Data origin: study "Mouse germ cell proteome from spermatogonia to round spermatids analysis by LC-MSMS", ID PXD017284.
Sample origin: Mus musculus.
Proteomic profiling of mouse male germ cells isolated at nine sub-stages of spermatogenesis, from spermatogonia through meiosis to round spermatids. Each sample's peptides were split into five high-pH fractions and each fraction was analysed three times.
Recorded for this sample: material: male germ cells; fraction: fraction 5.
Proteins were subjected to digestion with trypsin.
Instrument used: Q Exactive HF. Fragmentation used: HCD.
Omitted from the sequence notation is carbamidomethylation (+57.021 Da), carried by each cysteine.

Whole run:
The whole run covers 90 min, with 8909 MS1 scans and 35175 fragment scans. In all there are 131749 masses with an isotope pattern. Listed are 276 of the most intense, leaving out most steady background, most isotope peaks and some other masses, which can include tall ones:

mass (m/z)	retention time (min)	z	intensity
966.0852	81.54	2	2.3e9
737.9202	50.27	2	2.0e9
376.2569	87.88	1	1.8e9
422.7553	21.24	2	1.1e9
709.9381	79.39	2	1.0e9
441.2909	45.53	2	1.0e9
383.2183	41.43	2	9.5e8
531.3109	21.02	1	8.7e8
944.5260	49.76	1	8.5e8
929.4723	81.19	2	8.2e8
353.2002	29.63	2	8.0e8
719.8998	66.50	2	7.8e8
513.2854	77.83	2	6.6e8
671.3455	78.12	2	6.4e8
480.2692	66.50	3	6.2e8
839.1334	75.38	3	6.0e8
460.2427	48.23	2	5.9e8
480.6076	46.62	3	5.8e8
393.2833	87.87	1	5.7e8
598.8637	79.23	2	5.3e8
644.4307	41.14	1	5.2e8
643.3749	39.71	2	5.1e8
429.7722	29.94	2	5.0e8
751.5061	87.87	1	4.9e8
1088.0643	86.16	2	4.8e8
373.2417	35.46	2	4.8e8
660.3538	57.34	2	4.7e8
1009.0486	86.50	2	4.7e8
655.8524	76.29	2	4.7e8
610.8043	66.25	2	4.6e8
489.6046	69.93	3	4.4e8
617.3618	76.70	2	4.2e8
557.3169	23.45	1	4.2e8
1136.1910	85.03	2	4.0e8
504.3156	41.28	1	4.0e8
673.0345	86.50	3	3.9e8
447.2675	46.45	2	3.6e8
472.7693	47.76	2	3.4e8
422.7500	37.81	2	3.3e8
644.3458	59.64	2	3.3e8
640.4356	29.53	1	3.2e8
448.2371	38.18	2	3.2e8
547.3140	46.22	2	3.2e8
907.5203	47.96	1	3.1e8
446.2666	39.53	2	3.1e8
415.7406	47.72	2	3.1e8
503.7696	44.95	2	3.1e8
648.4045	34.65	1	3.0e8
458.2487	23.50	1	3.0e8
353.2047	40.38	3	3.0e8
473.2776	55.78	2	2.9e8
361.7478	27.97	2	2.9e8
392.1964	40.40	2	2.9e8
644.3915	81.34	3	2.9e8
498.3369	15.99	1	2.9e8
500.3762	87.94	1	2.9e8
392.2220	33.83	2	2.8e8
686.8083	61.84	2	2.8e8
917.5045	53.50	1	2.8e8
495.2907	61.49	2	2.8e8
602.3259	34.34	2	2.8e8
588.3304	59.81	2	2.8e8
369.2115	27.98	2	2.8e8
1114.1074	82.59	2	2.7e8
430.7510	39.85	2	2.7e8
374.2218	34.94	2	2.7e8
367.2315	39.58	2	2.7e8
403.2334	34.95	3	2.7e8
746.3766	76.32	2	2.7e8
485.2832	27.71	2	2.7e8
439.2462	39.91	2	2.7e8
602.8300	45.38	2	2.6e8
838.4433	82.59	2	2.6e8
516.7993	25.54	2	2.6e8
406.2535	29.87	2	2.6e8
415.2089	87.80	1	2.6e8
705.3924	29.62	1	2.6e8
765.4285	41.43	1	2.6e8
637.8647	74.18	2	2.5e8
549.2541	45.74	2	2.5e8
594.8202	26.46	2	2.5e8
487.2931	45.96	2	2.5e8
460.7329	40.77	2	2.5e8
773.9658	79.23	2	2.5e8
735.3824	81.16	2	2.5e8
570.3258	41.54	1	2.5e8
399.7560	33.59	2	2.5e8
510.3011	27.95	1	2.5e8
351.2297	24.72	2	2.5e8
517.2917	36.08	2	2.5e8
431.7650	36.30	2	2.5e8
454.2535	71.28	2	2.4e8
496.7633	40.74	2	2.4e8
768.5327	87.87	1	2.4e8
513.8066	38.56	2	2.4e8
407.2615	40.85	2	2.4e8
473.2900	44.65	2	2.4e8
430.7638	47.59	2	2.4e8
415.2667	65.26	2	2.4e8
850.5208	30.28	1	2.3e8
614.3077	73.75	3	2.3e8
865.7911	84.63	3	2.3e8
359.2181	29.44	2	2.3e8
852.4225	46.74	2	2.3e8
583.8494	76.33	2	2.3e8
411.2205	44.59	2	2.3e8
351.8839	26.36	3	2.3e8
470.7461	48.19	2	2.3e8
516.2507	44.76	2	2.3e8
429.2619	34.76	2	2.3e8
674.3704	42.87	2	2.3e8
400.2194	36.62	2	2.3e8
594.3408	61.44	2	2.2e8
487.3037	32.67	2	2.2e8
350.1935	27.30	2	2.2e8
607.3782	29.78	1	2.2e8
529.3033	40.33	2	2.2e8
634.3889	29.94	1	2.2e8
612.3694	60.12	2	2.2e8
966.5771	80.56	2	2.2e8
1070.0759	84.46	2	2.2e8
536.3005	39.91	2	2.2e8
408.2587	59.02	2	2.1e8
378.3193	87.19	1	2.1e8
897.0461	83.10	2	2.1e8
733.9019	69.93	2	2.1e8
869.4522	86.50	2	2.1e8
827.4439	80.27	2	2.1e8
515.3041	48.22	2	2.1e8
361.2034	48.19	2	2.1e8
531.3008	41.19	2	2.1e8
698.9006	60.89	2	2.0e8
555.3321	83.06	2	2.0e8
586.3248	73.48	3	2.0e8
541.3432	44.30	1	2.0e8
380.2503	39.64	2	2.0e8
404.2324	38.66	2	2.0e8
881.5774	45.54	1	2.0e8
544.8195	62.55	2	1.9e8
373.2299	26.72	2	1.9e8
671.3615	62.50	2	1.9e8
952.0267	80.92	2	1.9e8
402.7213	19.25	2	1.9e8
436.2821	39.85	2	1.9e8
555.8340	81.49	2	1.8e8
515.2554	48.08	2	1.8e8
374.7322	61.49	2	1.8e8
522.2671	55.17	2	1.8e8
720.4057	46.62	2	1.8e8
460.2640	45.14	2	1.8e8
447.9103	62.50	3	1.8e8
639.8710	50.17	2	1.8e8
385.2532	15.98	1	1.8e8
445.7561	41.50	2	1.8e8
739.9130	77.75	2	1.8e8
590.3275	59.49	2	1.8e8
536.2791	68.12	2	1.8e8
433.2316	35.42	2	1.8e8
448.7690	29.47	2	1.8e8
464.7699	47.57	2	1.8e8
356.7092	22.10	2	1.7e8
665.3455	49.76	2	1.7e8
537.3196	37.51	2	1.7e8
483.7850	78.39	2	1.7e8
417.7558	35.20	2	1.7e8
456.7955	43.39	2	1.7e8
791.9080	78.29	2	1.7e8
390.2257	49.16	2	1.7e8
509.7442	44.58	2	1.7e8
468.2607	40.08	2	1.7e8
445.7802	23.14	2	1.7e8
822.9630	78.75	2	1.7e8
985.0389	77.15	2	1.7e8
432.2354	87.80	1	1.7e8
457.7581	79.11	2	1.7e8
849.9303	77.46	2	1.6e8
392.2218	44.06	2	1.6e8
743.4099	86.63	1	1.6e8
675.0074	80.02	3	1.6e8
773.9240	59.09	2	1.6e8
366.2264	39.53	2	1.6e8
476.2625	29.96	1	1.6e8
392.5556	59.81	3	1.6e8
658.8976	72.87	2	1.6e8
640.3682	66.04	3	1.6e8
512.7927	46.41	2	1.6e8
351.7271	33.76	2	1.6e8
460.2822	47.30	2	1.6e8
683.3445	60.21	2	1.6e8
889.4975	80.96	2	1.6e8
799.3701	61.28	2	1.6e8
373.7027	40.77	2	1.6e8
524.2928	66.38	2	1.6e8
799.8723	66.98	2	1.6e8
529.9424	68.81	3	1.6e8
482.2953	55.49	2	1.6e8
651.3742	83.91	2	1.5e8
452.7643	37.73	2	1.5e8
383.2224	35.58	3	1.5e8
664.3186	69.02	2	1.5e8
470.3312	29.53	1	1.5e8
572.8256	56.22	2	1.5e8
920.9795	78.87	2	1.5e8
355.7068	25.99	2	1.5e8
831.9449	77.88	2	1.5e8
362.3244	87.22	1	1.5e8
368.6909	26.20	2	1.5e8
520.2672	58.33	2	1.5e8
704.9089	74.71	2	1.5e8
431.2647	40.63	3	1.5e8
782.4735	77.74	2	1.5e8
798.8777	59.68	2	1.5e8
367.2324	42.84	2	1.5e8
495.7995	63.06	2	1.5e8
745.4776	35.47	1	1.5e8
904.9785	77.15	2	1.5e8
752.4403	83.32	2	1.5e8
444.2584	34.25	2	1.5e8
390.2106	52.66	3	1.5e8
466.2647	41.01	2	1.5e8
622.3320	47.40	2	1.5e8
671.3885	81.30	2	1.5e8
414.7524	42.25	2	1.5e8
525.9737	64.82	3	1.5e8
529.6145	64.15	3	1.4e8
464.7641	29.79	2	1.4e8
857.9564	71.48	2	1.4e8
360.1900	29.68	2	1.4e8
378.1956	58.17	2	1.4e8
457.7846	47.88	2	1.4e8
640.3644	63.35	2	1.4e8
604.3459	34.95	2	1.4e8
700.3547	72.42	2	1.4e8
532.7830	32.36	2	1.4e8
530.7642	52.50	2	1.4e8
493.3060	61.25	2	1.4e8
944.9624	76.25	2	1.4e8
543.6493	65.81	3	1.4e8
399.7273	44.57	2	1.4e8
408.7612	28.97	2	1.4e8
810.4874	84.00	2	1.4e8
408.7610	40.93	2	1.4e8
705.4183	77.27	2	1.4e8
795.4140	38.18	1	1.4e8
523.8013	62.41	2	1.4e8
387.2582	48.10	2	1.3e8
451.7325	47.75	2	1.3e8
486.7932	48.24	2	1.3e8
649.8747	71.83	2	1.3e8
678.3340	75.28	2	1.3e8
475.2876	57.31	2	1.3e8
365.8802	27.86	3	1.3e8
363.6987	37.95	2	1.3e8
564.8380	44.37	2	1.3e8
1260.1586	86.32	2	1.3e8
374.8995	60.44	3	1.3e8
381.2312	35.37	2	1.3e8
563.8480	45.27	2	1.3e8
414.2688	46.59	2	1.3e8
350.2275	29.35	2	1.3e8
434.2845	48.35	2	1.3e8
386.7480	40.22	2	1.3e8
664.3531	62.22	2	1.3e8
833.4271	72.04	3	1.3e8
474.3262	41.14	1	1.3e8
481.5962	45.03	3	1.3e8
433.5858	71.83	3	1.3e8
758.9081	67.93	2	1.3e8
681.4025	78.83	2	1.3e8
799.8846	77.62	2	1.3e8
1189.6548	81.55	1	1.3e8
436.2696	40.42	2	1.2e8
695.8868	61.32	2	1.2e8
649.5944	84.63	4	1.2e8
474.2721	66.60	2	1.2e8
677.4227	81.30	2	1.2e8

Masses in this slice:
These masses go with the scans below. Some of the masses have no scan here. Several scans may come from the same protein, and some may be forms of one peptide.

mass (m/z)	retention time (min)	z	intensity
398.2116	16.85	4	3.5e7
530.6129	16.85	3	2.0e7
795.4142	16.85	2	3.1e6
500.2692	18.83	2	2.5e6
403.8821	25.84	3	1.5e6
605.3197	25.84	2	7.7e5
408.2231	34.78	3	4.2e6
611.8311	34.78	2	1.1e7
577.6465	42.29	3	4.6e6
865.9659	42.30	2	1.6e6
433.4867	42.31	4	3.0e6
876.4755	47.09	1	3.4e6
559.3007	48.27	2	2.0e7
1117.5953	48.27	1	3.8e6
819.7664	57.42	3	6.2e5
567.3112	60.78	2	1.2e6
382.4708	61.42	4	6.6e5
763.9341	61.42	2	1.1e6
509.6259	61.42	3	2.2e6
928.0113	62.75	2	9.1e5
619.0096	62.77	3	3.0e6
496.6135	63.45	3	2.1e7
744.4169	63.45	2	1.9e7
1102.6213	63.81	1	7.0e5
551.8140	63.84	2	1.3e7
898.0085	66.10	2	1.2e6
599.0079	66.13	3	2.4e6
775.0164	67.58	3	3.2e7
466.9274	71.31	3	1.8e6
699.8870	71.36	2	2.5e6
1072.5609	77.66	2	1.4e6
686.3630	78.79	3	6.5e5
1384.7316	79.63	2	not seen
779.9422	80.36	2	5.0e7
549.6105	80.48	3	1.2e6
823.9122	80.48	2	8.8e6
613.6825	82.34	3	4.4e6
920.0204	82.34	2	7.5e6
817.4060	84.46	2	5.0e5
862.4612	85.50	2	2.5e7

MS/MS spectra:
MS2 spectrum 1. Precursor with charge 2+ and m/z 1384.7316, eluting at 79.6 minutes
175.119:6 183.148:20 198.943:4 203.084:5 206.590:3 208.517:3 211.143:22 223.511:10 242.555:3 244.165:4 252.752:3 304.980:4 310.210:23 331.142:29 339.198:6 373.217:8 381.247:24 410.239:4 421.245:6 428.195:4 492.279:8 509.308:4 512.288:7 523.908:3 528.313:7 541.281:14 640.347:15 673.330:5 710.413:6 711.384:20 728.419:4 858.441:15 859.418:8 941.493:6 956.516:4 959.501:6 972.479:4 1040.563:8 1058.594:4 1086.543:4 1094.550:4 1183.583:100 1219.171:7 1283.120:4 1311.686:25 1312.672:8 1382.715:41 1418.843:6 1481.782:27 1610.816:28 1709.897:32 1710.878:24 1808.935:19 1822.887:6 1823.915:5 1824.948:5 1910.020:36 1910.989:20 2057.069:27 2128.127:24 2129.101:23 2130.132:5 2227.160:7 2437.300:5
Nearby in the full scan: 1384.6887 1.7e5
Fragment ions: y1 +R = 175.119, y3 +PT = 373.217, y5 +NW = 673.330, y7 +GE = 859.418, y8 +I = 972.479, y9 +N = 1086.543, y10 +P = 1183.583, y11 +K = 1311.686, y12 +A = 1382.715, y13 +V = 1481.782, y14 +E = 1610.816, y15 +V = 1709.897, y16 +V = 1808.935, y17 +T = 1910.020, y18 +F = 2057.069, y19 +A = 2128.127, y20 +V = 2227.160, y22 +PI = 2437.300, y22^2 = 1219.171, b2 +MA = 203.084, b3 +Q = 331.142, b4 +P = 428.195, b5 +I = 541.281, b6 +V = 640.347, b7 +A = 711.384, b8 +F = 858.441, b9 +T = 959.501, b9-18 = 941.493, b10-18 = 1040.563, internal PI-28 = 183.148, internal PI = 211.143, internal PIV = 310.210, internal PIVA = 381.247, internal AQPI = 410.239, internal PIVAF = 528.313
Interpretation: MAQPIVAFTVVEVAKPNIGENWPTR as its M+1 isotope
Probability: 99%
Source protein: RNA helicase aquarius (Aqr, Q8CFQ3)

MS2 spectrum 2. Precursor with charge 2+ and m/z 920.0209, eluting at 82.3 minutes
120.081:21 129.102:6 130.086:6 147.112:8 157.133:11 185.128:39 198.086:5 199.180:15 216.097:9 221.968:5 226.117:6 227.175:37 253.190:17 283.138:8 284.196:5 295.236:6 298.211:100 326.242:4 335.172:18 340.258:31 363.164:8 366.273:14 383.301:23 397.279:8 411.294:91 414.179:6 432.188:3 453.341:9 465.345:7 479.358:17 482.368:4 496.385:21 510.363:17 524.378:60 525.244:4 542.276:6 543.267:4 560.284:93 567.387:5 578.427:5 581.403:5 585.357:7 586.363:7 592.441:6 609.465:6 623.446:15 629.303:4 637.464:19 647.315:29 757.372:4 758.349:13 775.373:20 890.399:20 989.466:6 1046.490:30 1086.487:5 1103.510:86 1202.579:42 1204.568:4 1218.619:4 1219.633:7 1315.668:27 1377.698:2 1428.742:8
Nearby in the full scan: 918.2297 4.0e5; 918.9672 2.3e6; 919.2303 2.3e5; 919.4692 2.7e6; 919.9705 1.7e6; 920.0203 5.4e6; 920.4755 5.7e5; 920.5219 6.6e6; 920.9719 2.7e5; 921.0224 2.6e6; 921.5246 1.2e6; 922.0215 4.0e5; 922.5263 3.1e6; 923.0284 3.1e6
Fragment ions: y1 +K = 147.112, y3 +GM = 335.172, y5 +PQ = 560.284, y6 +S = 647.315, y7 +Q = 775.373, y8 +D = 890.399, y9 +V = 989.466, y10 +G = 1046.490, y11 +G = 1103.510, y12 +V = 1202.579, y13 +L = 1315.668, y14 +L = 1428.742, b2 +AL = 185.128, b3 +L = 298.211, b4 +L = 411.294, b5 +L = 524.378, b6 +L = 637.464, y1-18 = 129.102, y1-17 = 130.086, y6-18 = 629.303, y7-17 = 758.349, y11-17 = 1086.487, a2 = 157.133, a4 = 383.301, a5 = 496.385, a6 = 609.465, internal QS-18 = 198.086, internal LL-28 = 199.180, internal QS = 216.097, internal PQ = 226.117, internal LL = 227.175, internal PQG = 283.138, internal LLV = 326.242, internal LLL = 340.258, internal PQGM = 414.179, internal LLLL = 453.341
Interpretation: ALLLLLVGGVDQSPQGMK
Probability: 99%
Source protein: DNA replication licensing factor MCM7 (Mcm7, Q61881)

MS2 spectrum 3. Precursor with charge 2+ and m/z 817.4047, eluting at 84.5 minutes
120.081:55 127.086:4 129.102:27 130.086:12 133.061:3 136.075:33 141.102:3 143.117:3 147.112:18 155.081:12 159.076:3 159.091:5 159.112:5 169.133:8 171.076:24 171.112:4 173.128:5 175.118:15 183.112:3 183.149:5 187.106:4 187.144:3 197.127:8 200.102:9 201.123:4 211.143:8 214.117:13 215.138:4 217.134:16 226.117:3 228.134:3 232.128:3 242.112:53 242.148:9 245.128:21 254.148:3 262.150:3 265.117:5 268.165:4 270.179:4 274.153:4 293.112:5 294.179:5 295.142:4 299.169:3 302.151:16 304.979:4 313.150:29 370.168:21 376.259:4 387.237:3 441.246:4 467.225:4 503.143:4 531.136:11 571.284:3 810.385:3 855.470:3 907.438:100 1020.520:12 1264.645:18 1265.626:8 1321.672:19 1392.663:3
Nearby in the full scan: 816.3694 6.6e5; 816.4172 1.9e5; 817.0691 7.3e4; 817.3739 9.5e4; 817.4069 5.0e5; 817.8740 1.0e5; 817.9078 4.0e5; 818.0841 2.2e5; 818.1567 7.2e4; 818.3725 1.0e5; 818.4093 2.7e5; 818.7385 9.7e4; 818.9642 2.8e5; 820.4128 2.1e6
Fragment ions: y1 +R = 175.118, y2 +S = 262.150, y7 = 810.385, y8 +P = 907.438, y9 +L = 1020.520, y11 +PF = 1264.645, y12 +G = 1321.672, b2 +(ac)-AG = 171.076, b3 +A = 242.112, b4 +A = 313.150, b5 +G = 370.168, b6 +P = 467.225, b4-18 = 295.142, a3 = 214.117, internal GP-28 = 127.086, internal GP = 155.081, internal SA = 159.076, internal LP-28 = 183.149, internal GAA = 200.102, internal LP = 211.143, internal PF-28 = 217.134, internal AGP = 226.117, internal PF = 245.128, internal LPG = 268.165, internal GPF = 302.151, immonium F = 120.081, immonium W = 159.091
Interpretation: (ac)-AGAAGPFLPGSAFWSR
Probability: 99%
Source protein: Protein hinderin (Kiaa1328, Q6NZK5)

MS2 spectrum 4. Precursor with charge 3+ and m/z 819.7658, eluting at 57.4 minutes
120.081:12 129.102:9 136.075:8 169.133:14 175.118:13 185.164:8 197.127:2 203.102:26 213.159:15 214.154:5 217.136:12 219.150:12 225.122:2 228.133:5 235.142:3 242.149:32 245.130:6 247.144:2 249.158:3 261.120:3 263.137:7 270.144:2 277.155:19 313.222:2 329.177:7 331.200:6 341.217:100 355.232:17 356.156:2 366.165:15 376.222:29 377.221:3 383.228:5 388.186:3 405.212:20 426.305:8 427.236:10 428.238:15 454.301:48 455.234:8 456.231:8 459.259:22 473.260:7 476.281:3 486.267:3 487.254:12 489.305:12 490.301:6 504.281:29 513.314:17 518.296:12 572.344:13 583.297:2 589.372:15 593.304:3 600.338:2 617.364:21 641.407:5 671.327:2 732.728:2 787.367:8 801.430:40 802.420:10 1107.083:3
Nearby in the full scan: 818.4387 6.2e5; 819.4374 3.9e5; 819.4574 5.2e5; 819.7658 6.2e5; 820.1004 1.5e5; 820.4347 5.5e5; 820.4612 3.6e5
Fragment ions: none
Interpretation: none found

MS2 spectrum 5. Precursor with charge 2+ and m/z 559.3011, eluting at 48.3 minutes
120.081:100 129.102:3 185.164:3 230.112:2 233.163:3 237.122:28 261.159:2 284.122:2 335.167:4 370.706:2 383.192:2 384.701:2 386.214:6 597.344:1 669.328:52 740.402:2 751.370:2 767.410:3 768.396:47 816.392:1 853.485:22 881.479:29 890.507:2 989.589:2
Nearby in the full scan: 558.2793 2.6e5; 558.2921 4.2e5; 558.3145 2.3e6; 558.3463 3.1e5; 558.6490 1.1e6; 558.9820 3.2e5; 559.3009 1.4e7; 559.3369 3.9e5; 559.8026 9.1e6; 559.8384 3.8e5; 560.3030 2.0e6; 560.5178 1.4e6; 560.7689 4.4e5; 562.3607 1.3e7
Fragment ions: y2 +FA = 237.122, b2 +TQ = 230.112, b3 +R = 386.214, b6 +PAD = 669.328, b6^2 = 335.167, b7 +V = 768.396, b7^2 = 384.701, b8 +I = 881.479, b7-17 = 751.370, a7 = 740.402, a8 = 853.485, internal IF-28 = 233.163, internal IF = 261.159, internal PAD = 284.122, internal PADV = 383.192, immonium F = 120.081
Interpretation: TQRPADVIFA
Probability: 99%
Source protein: DNA replication licensing factor MCM7 (Mcm7, Q61881)

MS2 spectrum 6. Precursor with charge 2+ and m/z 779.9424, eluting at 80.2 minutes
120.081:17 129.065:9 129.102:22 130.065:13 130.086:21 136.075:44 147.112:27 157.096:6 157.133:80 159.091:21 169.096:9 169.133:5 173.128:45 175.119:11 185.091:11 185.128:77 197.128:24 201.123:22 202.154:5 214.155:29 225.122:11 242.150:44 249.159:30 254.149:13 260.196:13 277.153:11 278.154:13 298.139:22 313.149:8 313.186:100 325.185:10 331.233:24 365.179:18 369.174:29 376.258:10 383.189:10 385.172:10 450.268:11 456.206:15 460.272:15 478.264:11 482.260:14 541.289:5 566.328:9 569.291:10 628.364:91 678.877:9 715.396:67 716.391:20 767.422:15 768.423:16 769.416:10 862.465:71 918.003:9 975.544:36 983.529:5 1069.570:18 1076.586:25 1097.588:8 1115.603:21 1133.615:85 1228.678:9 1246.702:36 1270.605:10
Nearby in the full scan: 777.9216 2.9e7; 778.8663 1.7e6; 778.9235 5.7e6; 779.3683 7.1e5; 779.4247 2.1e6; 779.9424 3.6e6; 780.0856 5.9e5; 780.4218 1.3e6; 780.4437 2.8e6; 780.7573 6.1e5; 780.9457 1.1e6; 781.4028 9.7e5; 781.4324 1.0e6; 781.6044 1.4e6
Fragment ions: y1 +K = 147.112, y2 +L = 260.196, y3 +A = 331.233, y4 +E = 460.272, y6 +PA = 628.364, y7 +S = 715.396, y8 +F = 862.465, y9 +L = 975.544, y10 +T = 1076.586, y11 +G = 1133.615, y12 +L = 1246.702, b2 +AL = 185.128, b3 +Q = 313.186, y1-18 = 129.102, y1-17 = 130.086, y11-18 = 1115.603, y13-18^2 = 678.877, b6-18 = 566.328, a2 = 157.133, internal SP-28 = 157.096, internal PA = 169.096, internal SP = 185.091, internal LQ-28 = 214.155, internal LQ = 242.150, internal PAE = 298.139, internal PAEA = 369.174, internal SPAE = 385.172, internal PAEAL = 482.260, immonium F = 120.081
Interpretation: ALQLGTLFSPAEALK
Probability: 99%
Source protein: Enoyl-CoA delta isomerase 1, mitochondrial (Eci1, P42125)

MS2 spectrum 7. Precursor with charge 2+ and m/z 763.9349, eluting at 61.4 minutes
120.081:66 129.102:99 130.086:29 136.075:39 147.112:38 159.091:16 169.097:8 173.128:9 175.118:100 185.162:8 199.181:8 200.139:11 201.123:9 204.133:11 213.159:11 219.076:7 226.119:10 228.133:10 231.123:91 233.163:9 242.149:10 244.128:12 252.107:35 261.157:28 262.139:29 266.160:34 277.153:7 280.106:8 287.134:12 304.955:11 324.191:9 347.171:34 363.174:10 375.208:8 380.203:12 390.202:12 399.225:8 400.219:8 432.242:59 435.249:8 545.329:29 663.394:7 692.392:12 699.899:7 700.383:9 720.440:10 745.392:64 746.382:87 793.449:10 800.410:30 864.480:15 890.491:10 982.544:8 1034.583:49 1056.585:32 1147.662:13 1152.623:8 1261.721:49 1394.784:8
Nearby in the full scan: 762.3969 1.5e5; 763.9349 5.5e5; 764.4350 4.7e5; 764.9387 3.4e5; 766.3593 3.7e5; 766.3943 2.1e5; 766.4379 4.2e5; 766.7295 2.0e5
Fragment ions: y1 +K = 147.112, y2 +D = 262.139, y4 +GL = 432.242, y5 +I = 545.329, y6 +F = 692.392, y7 +T = 793.449, y8 +A = 864.480, y10 +GI = 1034.583, y11 +I = 1147.662, y12 +N = 1261.721, y13^2 +H = 699.899, b2 +KH = 266.160, b3 +N = 380.203, b6 +IGI = 663.394, b9 +ATF = 982.544, y1-18 = 129.102, y1-17 = 130.086, y2-18 = 244.128, b3-17 = 363.174, internal GIA = 242.149, internal IGLD = 399.225, immonium F = 120.081
Interpretation: KHNIGIATFIGLDK
Probability: 99%
Source protein: Structural maintenance of chromosomes protein 4 (Smc4, Q8CG47)

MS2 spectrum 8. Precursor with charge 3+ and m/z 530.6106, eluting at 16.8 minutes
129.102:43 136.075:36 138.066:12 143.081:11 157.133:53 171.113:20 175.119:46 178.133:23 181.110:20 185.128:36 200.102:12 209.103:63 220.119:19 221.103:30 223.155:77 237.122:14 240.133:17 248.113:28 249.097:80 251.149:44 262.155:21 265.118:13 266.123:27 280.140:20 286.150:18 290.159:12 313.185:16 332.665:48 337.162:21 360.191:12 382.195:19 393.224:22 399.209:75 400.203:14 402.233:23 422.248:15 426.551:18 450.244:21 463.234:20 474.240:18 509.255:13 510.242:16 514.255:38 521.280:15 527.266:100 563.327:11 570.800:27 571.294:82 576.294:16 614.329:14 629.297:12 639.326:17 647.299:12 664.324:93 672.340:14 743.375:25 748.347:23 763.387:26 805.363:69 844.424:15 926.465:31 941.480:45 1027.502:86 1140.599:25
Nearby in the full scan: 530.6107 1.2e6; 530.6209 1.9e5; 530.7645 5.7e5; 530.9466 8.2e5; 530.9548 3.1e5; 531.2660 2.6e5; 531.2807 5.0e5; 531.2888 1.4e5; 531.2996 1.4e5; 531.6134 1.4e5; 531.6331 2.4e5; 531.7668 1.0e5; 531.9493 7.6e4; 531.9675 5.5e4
Fragment ions: y1 +R = 175.119, y3 +HS = 399.209, y4 +Q = 527.266, y5 +H = 664.324, y5^2 = 332.665, y6 +V = 763.387, y6^2 = 382.195, y7 +Y = 926.465, y8 +T = 1027.502, y8^2 = 514.255, y9 +I = 1140.599, y9^2 = 570.800, y10^2 +H = 639.326, y10^3 = 426.551, b2 +LA = 185.128, b3 +Q = 313.185, b4 +H = 450.244, b5 +I = 563.327, y4-18 = 509.255, y4-17 = 510.242, y5-17 = 647.299, a2 = 157.133, a4 = 422.248, internal AQ = 200.102, internal HI-28 = 223.155, internal TY-28 = 237.122, internal HI = 251.149, internal TY = 265.118, internal QH = 266.123, internal AQH = 337.162, immonium Y = 136.075
Interpretation: LAQHITYVHQHSR
Probability: 99%
Source protein: DNA replication licensing factor MCM7 (Mcm7, Q61881)

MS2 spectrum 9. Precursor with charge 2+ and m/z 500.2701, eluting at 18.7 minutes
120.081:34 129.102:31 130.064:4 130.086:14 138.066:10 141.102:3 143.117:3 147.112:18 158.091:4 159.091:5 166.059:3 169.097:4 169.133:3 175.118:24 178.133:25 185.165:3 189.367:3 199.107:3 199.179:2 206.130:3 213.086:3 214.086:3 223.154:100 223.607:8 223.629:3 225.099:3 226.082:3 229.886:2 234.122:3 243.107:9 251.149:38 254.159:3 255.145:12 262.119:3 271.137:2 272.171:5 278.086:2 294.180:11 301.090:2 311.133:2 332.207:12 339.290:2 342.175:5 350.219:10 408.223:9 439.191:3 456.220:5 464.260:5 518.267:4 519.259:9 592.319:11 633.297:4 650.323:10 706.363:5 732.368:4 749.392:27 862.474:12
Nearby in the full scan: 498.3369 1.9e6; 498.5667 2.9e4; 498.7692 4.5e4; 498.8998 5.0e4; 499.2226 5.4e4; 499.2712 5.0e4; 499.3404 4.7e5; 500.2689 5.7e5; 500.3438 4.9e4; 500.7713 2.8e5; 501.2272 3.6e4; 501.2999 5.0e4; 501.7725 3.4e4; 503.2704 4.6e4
Fragment ions: y1 +K = 147.112, y2 +F = 294.180, y3 +N = 408.223, y5 +NQ = 650.323, y6 +V = 749.392, y7 +I = 862.474, b2 +HI = 251.149, b3 +V = 350.219, b4 +N = 464.260, b5 +Q = 592.319, b6 +N = 706.363, y1-18 = 129.102, y1-17 = 130.086, y4-18 = 518.267, y4-17 = 519.259, y5-17 = 633.297, y6-17 = 732.368, b3-18 = 332.207, b4-18^2 = 223.629, a2 = 223.154, internal NF-28 = 234.122, internal NQ = 243.107, internal NF = 262.119, internal VNQ = 342.175, internal VNQN = 456.220, immonium F = 120.081
Interpretation: HIVNQNFK
Probability: 99%
Source protein: Structural maintenance of chromosomes protein 4 (Smc4, Q8CG47)

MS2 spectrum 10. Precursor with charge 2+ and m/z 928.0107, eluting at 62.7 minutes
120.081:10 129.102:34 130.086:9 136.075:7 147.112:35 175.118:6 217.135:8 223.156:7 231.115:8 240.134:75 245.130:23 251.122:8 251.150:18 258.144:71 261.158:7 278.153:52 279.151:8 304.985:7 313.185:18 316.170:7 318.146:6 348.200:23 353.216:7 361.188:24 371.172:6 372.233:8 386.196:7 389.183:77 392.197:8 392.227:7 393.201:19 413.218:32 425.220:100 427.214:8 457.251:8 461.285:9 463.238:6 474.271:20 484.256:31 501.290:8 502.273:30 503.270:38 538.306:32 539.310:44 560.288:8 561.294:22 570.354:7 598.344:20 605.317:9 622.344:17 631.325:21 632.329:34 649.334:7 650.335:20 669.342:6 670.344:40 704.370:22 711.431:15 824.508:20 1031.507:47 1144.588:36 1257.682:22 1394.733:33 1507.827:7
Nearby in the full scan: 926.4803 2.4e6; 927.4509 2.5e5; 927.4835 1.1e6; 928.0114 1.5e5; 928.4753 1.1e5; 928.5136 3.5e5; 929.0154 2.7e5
Fragment ions: y1 +R = 175.118, y6 = 704.370, y9 +PTE = 1031.507, y10 +I = 1144.588, y11 +I = 1257.682, y12 +H = 1394.733, y13 +L = 1507.827, b3 +PLH = 348.200, b4 +L = 461.285, b5 +H = 598.344, b6 +I = 711.431, b7 +I = 824.508, immonium F = 120.081
Interpretation: PLHLHIIPTEPFPTSR
Probability: 90%
Source protein: RNA helicase aquarius (Aqr, Q8CFQ3)

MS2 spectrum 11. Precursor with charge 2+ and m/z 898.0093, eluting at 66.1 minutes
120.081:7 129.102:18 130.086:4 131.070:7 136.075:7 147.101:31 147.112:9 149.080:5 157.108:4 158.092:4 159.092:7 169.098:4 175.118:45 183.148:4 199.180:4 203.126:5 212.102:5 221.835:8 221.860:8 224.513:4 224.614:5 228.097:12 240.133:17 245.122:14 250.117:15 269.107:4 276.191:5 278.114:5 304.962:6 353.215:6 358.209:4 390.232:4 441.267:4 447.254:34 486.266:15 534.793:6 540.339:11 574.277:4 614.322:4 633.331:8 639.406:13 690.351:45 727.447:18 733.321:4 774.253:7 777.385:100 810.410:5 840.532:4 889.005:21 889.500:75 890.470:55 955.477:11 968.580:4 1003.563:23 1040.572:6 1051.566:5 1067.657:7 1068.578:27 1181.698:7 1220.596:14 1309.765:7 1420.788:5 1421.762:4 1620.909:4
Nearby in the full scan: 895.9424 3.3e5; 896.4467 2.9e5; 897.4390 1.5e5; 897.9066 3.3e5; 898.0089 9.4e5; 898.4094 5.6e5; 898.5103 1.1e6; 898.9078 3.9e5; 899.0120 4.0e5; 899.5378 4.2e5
Fragment ions: y1 +R = 175.118, y7 = 727.447, y8 +L = 840.532, y9 +Q = 968.580, y10 +V = 1067.657, y11 +N = 1181.698, y12 +Q = 1309.765, b4 = 486.266, b5 +Q = 614.322, b9 = 1068.578, b9^2 = 534.793, b13 = 1420.788, b15 +LS = 1620.909, y1-18 = 157.108, y1-17 = 158.092, y2-17 = 245.122, y3-17 = 358.209, y13-17 = 1421.762, b7-17 = 810.410, b9-17 = 1051.566, precursor-18^2 = 889.005, precursor-17^2 = 889.500, internal PAA = 240.133, internal LPAA = 353.215
Interpretation: RSLEQNVQLPAALLSR
Probability: 99%
Source protein: DNA replication licensing factor MCM7 (Mcm7, Q61881)

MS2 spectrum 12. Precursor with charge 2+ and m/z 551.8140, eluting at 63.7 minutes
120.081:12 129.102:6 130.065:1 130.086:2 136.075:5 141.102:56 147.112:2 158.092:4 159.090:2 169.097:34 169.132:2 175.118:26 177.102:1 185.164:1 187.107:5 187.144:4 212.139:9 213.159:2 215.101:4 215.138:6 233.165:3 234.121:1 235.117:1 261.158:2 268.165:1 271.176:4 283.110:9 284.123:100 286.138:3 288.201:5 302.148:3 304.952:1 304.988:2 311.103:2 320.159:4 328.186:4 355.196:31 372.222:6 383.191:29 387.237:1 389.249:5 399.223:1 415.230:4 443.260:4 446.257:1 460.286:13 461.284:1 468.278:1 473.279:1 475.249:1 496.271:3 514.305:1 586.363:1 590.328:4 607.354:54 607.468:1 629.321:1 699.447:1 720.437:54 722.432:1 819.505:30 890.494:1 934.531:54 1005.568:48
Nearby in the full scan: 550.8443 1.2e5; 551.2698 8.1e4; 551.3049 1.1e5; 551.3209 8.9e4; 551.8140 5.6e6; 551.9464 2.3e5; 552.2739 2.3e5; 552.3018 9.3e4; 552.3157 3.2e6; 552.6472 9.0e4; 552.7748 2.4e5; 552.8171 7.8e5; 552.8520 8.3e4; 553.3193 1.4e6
Fragment ions: y1 +R = 175.118, y2 +I = 288.201, y3 +T = 389.249, y4 +A = 460.286, y5 +F = 607.354, y6 +I = 720.437, y7 +V = 819.505, y8 +D = 934.531, y9 +A = 1005.568, b2 +PA = 169.097, b3 +D = 284.123, b4 +V = 383.191, b5 +I = 496.271, y1-17 = 158.092, y2-17 = 271.176, y3-17 = 372.222, y4-17 = 443.260, y5-17 = 590.328, a2 = 141.102, a4 = 355.196, a5 = 468.278, internal VI-28 = 185.164, internal DV-28 = 187.107, internal TI-28 = 187.144, internal VI = 213.159, internal DV = 215.101, internal TI = 215.138, internal IF-28 = 233.165, internal IF = 261.158, internal ADV = 286.138, internal FAT-18 = 302.148, internal FAT = 320.159, internal DVI = 328.186, internal ADVI = 399.223, immonium F = 120.081
Interpretation: PADVIFATIR
Probability: 99%
Source protein: DNA replication licensing factor MCM7 (Mcm7, Q61881)

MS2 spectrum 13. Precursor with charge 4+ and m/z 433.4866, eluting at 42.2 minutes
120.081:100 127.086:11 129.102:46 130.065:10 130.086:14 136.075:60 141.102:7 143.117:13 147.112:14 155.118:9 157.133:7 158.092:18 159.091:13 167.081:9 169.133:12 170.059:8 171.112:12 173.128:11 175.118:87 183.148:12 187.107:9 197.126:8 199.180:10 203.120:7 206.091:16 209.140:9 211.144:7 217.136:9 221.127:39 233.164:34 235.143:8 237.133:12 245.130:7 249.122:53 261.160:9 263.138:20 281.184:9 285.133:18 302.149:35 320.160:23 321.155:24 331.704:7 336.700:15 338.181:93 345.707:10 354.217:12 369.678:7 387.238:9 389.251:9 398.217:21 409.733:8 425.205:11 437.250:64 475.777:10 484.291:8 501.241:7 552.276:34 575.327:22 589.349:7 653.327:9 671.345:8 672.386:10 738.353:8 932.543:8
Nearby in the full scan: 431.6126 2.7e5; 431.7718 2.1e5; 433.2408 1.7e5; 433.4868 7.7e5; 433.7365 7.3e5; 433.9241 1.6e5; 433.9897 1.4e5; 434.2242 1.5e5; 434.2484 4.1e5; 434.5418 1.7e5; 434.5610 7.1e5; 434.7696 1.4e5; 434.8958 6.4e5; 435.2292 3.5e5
Fragment ions: y1 +R = 175.118, y2 +Y = 338.181, y3 +V = 437.250, y4 +D = 552.276, y5 +T = 653.327, b2 +LF = 261.160, b3 +H = 398.217, b8^2 = 475.777, y1-17 = 158.092, y2-17 = 321.155, b8-18 = 932.543, a2 = 233.164, internal PV-28 = 169.133, internal PV = 197.126, internal HV-28 = 209.140, internal VY-28 = 235.143, internal HV = 237.133, internal VY = 263.138, internal FH = 285.133, immonium F = 120.081, immonium Y = 136.075
Interpretation: LFHVRPVTQTDVYR
Probability: 99%
Source protein: Rho-associated protein kinase 2 (Rock2, P70336)

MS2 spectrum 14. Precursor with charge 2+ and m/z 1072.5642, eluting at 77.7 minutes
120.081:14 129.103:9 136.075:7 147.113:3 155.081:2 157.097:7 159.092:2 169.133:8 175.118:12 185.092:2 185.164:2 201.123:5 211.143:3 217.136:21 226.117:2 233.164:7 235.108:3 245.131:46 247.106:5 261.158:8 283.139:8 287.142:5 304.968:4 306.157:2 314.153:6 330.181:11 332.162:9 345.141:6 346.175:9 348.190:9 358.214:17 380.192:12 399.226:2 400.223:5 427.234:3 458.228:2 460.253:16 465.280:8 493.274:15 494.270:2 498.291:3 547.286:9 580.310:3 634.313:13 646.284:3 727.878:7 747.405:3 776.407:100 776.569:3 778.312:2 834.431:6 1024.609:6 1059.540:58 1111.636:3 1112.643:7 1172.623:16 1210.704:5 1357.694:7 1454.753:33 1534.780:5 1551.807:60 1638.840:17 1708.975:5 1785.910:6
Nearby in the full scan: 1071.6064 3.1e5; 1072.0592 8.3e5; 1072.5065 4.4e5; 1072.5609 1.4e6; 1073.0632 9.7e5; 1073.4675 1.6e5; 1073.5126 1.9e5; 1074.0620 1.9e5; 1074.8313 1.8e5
Fragment ions: y1 +R = 175.118, y4 +PST = 460.253, y5 +S = 547.286, y6 +S = 634.313, y8 +SL = 834.431, y10 +PQ = 1059.540, y11 +L = 1172.623, y13 +GQ = 1357.694, y14 +P = 1454.753, y14^2 = 727.878, y15 +P = 1551.807, y15^2 = 776.407, y16 +S = 1638.840, y17 +F = 1785.910, b2 +LM = 245.131, b3 +L = 358.214, y3-17 = 346.175, y15-17 = 1534.780, a2 = 217.136, internal PG = 155.081, internal SP-28 = 157.097, internal SP = 185.092, internal SL = 201.123, internal LP = 211.143, internal PQ = 226.117, internal LF-28 = 233.164, internal FS = 235.108, internal LF = 261.158, internal PGQ = 283.139, internal LFS-18 = 330.181, internal FSP = 332.162, internal LFS = 348.190, internal PPGQ = 380.192, internal PPGQL = 493.274, immonium F = 120.081
Interpretation: LMLFSPPGQLPQSLSSPSTR as its M+1 isotope
Probability: 99%
Source protein: Hamartin (Tsc1, Q9EP53)

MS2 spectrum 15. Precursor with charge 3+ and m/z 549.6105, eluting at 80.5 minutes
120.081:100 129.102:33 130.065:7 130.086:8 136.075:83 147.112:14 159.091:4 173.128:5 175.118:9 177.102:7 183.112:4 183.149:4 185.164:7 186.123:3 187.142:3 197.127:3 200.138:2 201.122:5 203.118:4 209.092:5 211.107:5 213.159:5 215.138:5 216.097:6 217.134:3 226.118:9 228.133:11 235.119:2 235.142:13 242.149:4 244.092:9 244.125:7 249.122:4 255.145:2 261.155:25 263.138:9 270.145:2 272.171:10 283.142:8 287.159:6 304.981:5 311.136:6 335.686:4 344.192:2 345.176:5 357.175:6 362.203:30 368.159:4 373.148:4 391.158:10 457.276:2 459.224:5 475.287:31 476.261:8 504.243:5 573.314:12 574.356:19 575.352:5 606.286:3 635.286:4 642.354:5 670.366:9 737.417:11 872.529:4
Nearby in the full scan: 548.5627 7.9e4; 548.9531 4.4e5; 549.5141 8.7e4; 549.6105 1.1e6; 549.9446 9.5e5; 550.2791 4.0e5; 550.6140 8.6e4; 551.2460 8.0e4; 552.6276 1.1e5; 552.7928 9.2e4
Fragment ions: y1 +K = 147.112, y2 +N = 261.155, y3 +T = 362.203, y4 +I = 475.287, y5 +V = 574.356, y6 +Y = 737.417, b2 +LN = 228.133, b3 +E = 357.175, b4 +F = 504.243, b5 +M = 635.286, y1-18 = 129.102, y1-17 = 130.086, y2-17 = 244.125, y3-18 = 344.192, y3-17 = 345.176, y4-18 = 457.276, b2-17 = 211.107, a2 = 200.138, internal VI-28 = 185.164, internal IT-28 = 187.142, internal IT-18 = 197.127, internal VI = 213.159, internal IT = 215.138, internal TN = 216.097, internal YV-28 = 235.142, internal NE = 244.092, internal YV = 263.138, internal FY-28 = 283.142, internal FY = 311.136, internal GFY = 368.159, internal NEF-18 = 373.148, internal NEF = 391.158, immonium F = 120.081, immonium Y = 136.075
Interpretation: LNEFMAGFYVITNK
Probability: 99%
Source protein: Structural maintenance of chromosomes protein 4 (Smc4, Q8CG47)

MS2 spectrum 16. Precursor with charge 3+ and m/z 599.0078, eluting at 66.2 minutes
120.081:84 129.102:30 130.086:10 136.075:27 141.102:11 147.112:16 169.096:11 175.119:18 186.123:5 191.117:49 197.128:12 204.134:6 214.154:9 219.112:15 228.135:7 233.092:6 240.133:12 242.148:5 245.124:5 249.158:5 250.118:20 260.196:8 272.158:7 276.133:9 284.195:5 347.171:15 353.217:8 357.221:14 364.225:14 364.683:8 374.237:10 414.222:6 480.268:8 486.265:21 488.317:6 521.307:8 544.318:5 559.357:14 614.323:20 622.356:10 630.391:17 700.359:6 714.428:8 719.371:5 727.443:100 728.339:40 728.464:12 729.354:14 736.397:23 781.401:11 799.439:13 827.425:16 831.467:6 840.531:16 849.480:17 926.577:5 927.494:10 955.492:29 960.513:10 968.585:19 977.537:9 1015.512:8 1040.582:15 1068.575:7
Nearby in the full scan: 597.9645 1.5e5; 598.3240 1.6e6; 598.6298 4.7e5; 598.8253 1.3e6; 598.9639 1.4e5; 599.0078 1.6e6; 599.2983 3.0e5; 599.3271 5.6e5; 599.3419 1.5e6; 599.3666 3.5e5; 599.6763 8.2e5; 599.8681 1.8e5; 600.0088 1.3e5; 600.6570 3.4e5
The same neutral mass as scan 11, at another charge and at about the same time. Recurring here: scan 11's b4, b5, b9, y1, y7, y8 and y9.
Fragment ions: y1 +R = 175.119, y4 +LLS = 488.317, y5 +A = 559.357, y6 +A = 630.391, y7 +P = 727.443, y7^2 = 364.225, y8 +L = 840.531, y9 +Q = 968.585, y13^3 = 480.268, b3 +RSL = 357.221, b4 +E = 486.265, b5 +Q = 614.323, b6^2 +N = 364.683, b7^2 +V = 414.222, b8 +Q = 955.492, b9 +L = 1068.575, y2-17 = 245.124, a8 = 927.494, a9 = 1040.582, internal PAA = 240.133, internal LPAA = 353.217
Interpretation: RSLEQNVQLPAALLSR
Probability: 99%
Source protein: DNA replication licensing factor MCM7 (Mcm7, Q61881)
Probably co-isolated: AFQINTFNLK/2 at m/z 598.32, with y1 = 147.112, b2 = 219.112, y2 = 260.196, b3 = 347.171, y3 = 374.237, y4 = 521.307, y5 = 622.356, y6 = 736.397, y7 = 849.480, y8 = 977.537

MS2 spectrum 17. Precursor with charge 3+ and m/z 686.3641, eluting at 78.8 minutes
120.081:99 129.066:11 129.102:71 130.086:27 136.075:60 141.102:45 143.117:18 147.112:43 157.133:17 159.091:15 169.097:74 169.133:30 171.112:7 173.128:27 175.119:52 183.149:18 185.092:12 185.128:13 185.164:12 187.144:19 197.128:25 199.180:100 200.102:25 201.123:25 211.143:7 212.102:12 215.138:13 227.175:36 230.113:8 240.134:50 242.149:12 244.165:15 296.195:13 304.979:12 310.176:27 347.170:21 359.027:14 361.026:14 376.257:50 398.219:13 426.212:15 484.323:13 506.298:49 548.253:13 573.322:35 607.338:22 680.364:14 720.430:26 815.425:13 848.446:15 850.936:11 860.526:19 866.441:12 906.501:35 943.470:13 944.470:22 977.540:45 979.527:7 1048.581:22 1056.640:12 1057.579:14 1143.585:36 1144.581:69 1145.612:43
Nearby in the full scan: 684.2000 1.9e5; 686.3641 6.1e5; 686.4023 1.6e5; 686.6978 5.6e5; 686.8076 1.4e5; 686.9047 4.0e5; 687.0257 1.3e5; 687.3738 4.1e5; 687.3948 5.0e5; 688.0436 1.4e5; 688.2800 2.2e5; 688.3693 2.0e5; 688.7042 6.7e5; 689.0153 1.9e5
Fragment ions: none
Interpretation: unknown

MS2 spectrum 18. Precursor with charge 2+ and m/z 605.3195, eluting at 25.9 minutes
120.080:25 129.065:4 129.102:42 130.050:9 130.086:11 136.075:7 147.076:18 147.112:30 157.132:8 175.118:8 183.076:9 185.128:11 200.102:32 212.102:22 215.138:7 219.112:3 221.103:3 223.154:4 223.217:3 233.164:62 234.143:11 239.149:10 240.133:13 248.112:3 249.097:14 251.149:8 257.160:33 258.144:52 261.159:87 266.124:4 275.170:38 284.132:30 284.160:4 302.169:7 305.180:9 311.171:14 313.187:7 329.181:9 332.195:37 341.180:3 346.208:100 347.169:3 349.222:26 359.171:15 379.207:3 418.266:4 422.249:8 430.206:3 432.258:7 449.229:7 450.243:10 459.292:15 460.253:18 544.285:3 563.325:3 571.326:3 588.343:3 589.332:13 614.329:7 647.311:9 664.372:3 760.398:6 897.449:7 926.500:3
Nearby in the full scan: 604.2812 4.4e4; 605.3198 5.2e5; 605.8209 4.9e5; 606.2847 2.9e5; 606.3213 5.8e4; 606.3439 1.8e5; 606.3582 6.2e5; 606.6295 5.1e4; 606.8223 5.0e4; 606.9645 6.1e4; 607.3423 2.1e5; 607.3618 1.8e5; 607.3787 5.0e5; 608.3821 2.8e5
Compared with scan 8, this peptide measures about 380.19 Da lighter. Shared peaks include that scan's b2, b3, b4 and b5. Shifted by that mass, divided by the ion's charge: that scan's y4 to 147.076 (y1 here), y5 to 284.132 (y2 here), y8 to 647.311 (y5 here), y9 to 760.398 (y6 here), y10^2 to 449.229 (y7^2 here).
Fragment ions: y1 +Q = 147.076, y2 +H = 284.132, y5 +TYV = 647.311, y6 +I = 760.398, y7 +H = 897.449, y7^2 = 449.229, b2 +LA = 185.128, b3 +Q = 313.187, b4 +H = 450.243, b5 +I = 563.325, b6 +T = 664.372, b8 +YV = 926.500, y1-18 = 129.065, y1-17 = 130.050, y2-18 = 266.124, a2 = 157.132, a4 = 422.249, immonium Y = 136.075
Interpretation: LAQHITYVHQ
Probability: 85%
Competing matches: other (15%)
Source protein: DNA replication licensing factor MCM7 (Mcm7, Q61881)

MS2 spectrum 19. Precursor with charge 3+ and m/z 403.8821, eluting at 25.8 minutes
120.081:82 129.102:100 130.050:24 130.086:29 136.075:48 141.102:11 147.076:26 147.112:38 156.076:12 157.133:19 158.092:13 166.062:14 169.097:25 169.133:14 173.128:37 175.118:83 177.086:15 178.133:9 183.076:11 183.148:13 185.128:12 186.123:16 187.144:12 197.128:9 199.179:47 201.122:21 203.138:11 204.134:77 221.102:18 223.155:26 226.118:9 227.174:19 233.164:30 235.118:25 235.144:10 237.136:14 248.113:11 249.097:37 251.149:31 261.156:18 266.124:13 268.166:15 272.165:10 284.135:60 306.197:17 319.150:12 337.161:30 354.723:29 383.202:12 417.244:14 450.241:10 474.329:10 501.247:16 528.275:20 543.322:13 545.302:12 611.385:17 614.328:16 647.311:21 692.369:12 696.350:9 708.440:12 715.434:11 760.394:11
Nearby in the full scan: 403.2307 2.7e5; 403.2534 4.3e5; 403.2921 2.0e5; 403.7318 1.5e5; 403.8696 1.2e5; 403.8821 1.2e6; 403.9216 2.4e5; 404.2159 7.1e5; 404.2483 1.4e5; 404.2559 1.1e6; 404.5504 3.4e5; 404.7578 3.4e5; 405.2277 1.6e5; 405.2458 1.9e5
Same neutral mass as scan 18, in a different charge state and at about the same time. The peaks in common include scan 18's b2, b4, y1, y2, y5 and y6.
Fragment ions: y1 +Q = 147.076, y2 +H = 284.135, y3 +V = 383.202, y5 +TY = 647.311, y6 +I = 760.394, b2 +LA = 185.128, b4 +QH = 450.241, y1-17 = 130.050, y2-18 = 266.124, a2 = 157.133, immonium Y = 136.075
Interpretation: LAQHITYVHQ
Probability: 85%
Competing matches: other (15%)
Source protein: DNA replication licensing factor MCM7 (Mcm7, Q61881)

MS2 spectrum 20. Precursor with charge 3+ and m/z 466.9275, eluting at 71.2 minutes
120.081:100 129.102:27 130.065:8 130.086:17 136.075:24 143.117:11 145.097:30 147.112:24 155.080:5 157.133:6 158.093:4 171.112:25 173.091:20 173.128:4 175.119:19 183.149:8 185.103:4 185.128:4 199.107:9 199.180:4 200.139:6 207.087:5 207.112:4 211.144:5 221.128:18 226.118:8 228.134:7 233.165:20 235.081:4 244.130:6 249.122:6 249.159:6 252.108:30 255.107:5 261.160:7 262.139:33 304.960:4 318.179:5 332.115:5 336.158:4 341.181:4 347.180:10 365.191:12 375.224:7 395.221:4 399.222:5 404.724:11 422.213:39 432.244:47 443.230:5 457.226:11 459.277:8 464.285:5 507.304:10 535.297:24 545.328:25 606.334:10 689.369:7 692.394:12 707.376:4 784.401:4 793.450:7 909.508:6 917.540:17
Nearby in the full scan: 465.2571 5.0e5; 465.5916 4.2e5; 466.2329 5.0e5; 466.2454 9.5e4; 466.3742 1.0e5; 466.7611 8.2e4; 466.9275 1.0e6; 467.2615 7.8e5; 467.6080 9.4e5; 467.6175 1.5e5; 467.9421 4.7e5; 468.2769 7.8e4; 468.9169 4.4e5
Relative to scan 7, the neutral mass is about 128.09 Da lighter. The peaks in common include scan 7's y1, y2, y4, y5, y6 and y7. Moved by the same mass: that scan's b3 to 252.108 (b2 here), b6 to 535.297 (b5 here).
Fragment ions: y1 +K = 147.112, y2 +D = 262.139, y3 +L = 375.224, y4 +G = 432.244, y5 +I = 545.328, y6 +F = 692.394, y7 +T = 793.450, b2 +HN = 252.108, b3 +I = 365.191, b4 +G = 422.213, b5 +I = 535.297, b6 +A = 606.334, b7 +T = 707.376, y1-18 = 129.102, y1-17 = 130.086, y2-18 = 244.130, b2-17 = 235.081, b3-18 = 347.180, b7-18 = 689.369, a5 = 507.304, internal IG-28 = 143.117, internal AT-28 = 145.097, internal AT-18 = 155.080, internal IA-28 = 157.133, internal IG = 171.112, internal AT = 173.091, internal IA = 185.128, internal NI-28 = 200.139, internal TF-28 = 221.128, internal NI = 228.134, internal FI-28 = 233.165, internal TF = 249.122, internal FI = 261.160, internal FIG = 318.179, internal IGLD = 399.222, immonium F = 120.081
Interpretation: HNIGIATFIGLDK
Probability: 99%
Source protein: Structural maintenance of chromosomes protein 4 (Smc4, Q8CG47)

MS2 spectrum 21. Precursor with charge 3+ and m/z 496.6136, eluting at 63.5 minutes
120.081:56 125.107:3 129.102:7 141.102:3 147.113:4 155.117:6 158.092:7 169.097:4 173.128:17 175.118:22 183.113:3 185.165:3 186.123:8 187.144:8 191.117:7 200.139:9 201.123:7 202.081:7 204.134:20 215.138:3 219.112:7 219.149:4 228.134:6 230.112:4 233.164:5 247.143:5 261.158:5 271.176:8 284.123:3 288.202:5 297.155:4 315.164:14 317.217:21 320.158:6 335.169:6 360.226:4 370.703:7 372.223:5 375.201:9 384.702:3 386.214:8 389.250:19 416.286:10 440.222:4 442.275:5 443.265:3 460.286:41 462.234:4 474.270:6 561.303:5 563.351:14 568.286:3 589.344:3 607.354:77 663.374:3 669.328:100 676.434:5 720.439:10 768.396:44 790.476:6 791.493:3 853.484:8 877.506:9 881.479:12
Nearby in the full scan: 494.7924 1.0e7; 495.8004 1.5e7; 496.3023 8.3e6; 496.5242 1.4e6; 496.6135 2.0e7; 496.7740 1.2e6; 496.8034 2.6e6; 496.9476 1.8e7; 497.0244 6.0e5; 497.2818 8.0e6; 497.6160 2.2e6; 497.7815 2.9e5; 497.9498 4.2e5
Against scan 5, the neutral mass is about 370.23 Da heavier. Recurring here: that scan's b2, b3, b6, b6^2, b7, b7^2 and b8. Shifted by that mass: that scan's y2 to 607.354 (y5 here).
Fragment ions: y1 +R = 175.118, y2 +I = 288.202, y3 +T = 389.250, y4 +A = 460.286, y5 +F = 607.354, y6 +I = 720.439, b2 +TQ = 230.112, b3 +R = 386.214, b6 +PAD = 669.328, b6^2 = 335.169, b7 +V = 768.396, b7^2 = 384.702, b8 +I = 881.479, y1-17 = 158.092, y2-17 = 271.176, y3-17 = 372.223, y3-18^2 = 186.123, y4-18 = 442.275, y5-18 = 589.344, a8 = 853.484, internal PA-28 = 141.102, internal PA = 169.097, internal TI-28 = 187.144, internal FA-28 = 191.117, internal TI = 215.138, internal FA = 219.112, internal IF-28 = 233.164, internal IF = 261.158, internal PAD = 284.123, internal FAT = 320.158, internal VIF = 360.226, internal RPAD = 440.222, immonium F = 120.081
Interpretation: TQRPADVIFATIR
Probability: 99%
Source protein: DNA replication licensing factor MCM7 (Mcm7, Q61881)
Probably co-isolated: LSNIFVIGK/2 at m/z 495.80, with y1 = 147.113, b2 = 201.123, y2 = 204.134, b3 = 315.164, y3 = 317.217, y4 = 416.286, y5 = 563.351, y6 = 676.434, y7 = 790.476, y8 = 877.506

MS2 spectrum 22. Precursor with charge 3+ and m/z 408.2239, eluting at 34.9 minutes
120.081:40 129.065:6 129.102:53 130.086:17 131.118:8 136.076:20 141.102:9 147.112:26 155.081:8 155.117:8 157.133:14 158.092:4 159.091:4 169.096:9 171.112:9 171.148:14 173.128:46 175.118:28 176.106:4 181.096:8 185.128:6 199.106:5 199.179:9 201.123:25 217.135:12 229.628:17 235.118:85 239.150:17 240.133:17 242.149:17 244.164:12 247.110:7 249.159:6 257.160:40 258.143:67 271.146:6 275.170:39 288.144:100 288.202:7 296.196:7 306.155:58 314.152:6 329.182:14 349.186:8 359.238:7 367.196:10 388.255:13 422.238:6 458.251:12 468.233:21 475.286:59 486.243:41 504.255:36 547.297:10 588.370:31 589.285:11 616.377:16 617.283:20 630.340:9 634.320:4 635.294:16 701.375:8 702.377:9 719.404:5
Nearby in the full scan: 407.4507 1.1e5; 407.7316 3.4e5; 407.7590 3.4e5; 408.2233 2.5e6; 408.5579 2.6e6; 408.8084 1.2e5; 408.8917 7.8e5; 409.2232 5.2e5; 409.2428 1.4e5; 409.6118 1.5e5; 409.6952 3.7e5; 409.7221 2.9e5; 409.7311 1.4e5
Fragment ions: y1 +K = 147.112, y2 +Q = 275.170, y3 +I = 388.255, y4 +S = 475.286, y5 +L = 588.370, y6 +M = 719.404, b2 +HP = 235.118, b3 +A = 306.155, b5 +PT = 504.255, b6 +M = 635.294, y1-18 = 129.102, y1-17 = 130.086, y2-18 = 257.160, y2-17 = 258.143, y6-17 = 702.377, b3-18 = 288.144, b5-18 = 486.243, b6-18 = 617.283, internal PA-28 = 141.102, internal PA = 169.096, internal PT-28 = 171.112, internal LS-28 = 173.128, internal PT-18 = 181.096, internal PT = 199.106, internal LS = 201.123, internal IQ = 242.149, internal SIQ = 329.182, internal PAPT = 367.196
Interpretation: HPAPTMLSIQK
Probability: 99%
Source protein: Transcription elongation regulator 1 (Tcerg1, Q8CGF7)

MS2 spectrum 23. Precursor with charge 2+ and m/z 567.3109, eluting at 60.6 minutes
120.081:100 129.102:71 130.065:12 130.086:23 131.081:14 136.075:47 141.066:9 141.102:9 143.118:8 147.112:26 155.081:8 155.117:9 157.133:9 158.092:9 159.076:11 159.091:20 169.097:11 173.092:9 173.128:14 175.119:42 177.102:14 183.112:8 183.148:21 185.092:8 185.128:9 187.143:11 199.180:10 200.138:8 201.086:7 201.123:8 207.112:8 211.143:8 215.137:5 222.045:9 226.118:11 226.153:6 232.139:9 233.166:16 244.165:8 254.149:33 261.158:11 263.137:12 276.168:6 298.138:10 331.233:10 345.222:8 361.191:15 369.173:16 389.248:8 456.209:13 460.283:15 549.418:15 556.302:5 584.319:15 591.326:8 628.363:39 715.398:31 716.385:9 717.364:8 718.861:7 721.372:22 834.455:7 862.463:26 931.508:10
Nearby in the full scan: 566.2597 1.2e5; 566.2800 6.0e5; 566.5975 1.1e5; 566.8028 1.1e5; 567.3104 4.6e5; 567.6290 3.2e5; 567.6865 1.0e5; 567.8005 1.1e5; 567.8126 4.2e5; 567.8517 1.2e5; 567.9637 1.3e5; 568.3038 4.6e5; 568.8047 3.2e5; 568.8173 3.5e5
Against scan 6, this peptide measures about 425.26 Da lighter. Recurring here: scan 6's y1, y3, y6, y7 and y8.
Fragment ions: y1 +K = 147.112, y3 +AL = 331.233, y6 +PAE = 628.363, y7 +S = 715.398, y8 +F = 862.463, b2 +GT = 159.076, y1-18 = 129.102, y1-17 = 130.086, b2-18 = 141.066, b3-18 = 254.149, a2 = 131.081, a3 = 244.165, internal PAE = 298.138, internal PAEA = 369.173, immonium F = 120.081
Interpretation: GTLFSPAEALK
Probability: 99%
Source protein: Enoyl-CoA delta isomerase 1, mitochondrial (Eci1, P42125)

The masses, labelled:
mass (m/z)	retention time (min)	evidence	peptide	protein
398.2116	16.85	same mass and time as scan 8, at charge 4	LAQHITYVHQHSR	Mcm7
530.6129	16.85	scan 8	LAQHITYVHQHSR	Mcm7
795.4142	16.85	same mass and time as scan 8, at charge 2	LAQHITYVHQHSR	Mcm7
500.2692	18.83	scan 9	HIVNQNFK	Smc4
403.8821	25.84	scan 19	LAQHITYVHQ	Mcm7
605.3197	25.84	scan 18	LAQHITYVHQ	Mcm7
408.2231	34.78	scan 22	HPAPTMLSIQK	Tcerg1
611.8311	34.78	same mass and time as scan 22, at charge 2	HPAPTMLSIQK	Tcerg1
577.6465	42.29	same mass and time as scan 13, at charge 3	LFHVRPVTQTDVYR	Rock2
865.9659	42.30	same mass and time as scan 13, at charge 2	LFHVRPVTQTDVYR	Rock2
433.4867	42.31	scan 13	LFHVRPVTQTDVYR	Rock2
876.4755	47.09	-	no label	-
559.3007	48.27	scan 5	TQRPADVIFA	Mcm7
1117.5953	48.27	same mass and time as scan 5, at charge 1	TQRPADVIFA	Mcm7
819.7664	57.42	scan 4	no label	-
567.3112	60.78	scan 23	GTLFSPAEALK	Eci1
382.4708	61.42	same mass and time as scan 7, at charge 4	KHNIGIATFIGLDK	Smc4
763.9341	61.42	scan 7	KHNIGIATFIGLDK	Smc4
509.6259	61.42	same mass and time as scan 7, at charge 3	KHNIGIATFIGLDK	Smc4
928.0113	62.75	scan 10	PLHLHIIPTEPFPTSR	Aqr
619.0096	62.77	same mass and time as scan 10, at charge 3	PLHLHIIPTEPFPTSR	Aqr
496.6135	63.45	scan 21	TQRPADVIFATIR	Mcm7
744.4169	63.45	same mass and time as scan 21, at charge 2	TQRPADVIFATIR	Mcm7
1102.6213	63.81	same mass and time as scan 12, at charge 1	PADVIFATIR	Mcm7
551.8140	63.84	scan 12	PADVIFATIR	Mcm7
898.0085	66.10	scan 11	RSLEQNVQLPAALLSR	Mcm7
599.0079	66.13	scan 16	RSLEQNVQLPAALLSR	Mcm7
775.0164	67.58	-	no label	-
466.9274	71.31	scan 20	HNIGIATFIGLDK	Smc4
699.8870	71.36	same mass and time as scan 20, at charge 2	HNIGIATFIGLDK	Smc4
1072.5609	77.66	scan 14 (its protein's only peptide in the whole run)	LMLFSPPGQLPQSLSSPSTR as its M+1 isotope	Tsc1 (rests on one peptide)
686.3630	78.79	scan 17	no label	-
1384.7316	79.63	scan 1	MAQPIVAFTVVEVAKPNIGENWPTR as its M+1 isotope	Aqr
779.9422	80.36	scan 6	ALQLGTLFSPAEALK	Eci1
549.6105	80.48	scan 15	LNEFMAGFYVITNK	Smc4
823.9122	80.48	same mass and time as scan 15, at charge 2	LNEFMAGFYVITNK	Smc4
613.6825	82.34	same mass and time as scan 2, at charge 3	ALLLLLVGGVDQSPQGMK	Mcm7
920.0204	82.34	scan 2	ALLLLLVGGVDQSPQGMK	Mcm7
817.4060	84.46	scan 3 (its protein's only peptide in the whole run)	(ac)-AGAAGPFLPGSAFWSR	Kiaa1328 (rests on one peptide)
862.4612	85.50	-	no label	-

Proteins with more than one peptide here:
- Scans 1 and 10: 2 peptides of RNA helicase aquarius (Aqr, Q8CFQ3). These scans cover residues 510-534 and 1331-1346 of its 1481 residues.
- Scans 2, 5, 8, 11, 12, 16, 18, 19 and 21: 7 peptides of DNA replication licensing factor MCM7 (Mcm7, Q61881). These scans cover residues 353-370, 499-514, 533-545 and 654-666 of its 719 residues.
- Scans 6 and 23: 2 peptides of Enoyl-CoA delta isomerase 1, mitochondrial (Eci1, P42125). These scans cover residues 192-206 of its 289 residues.
- Scans 7, 9, 15 and 20: 4 peptides of Structural maintenance of chromosomes protein 4 (Smc4, Q8CG47). These scans cover residues 84-91, 658-671 and 1130-1143 of its 1286 residues.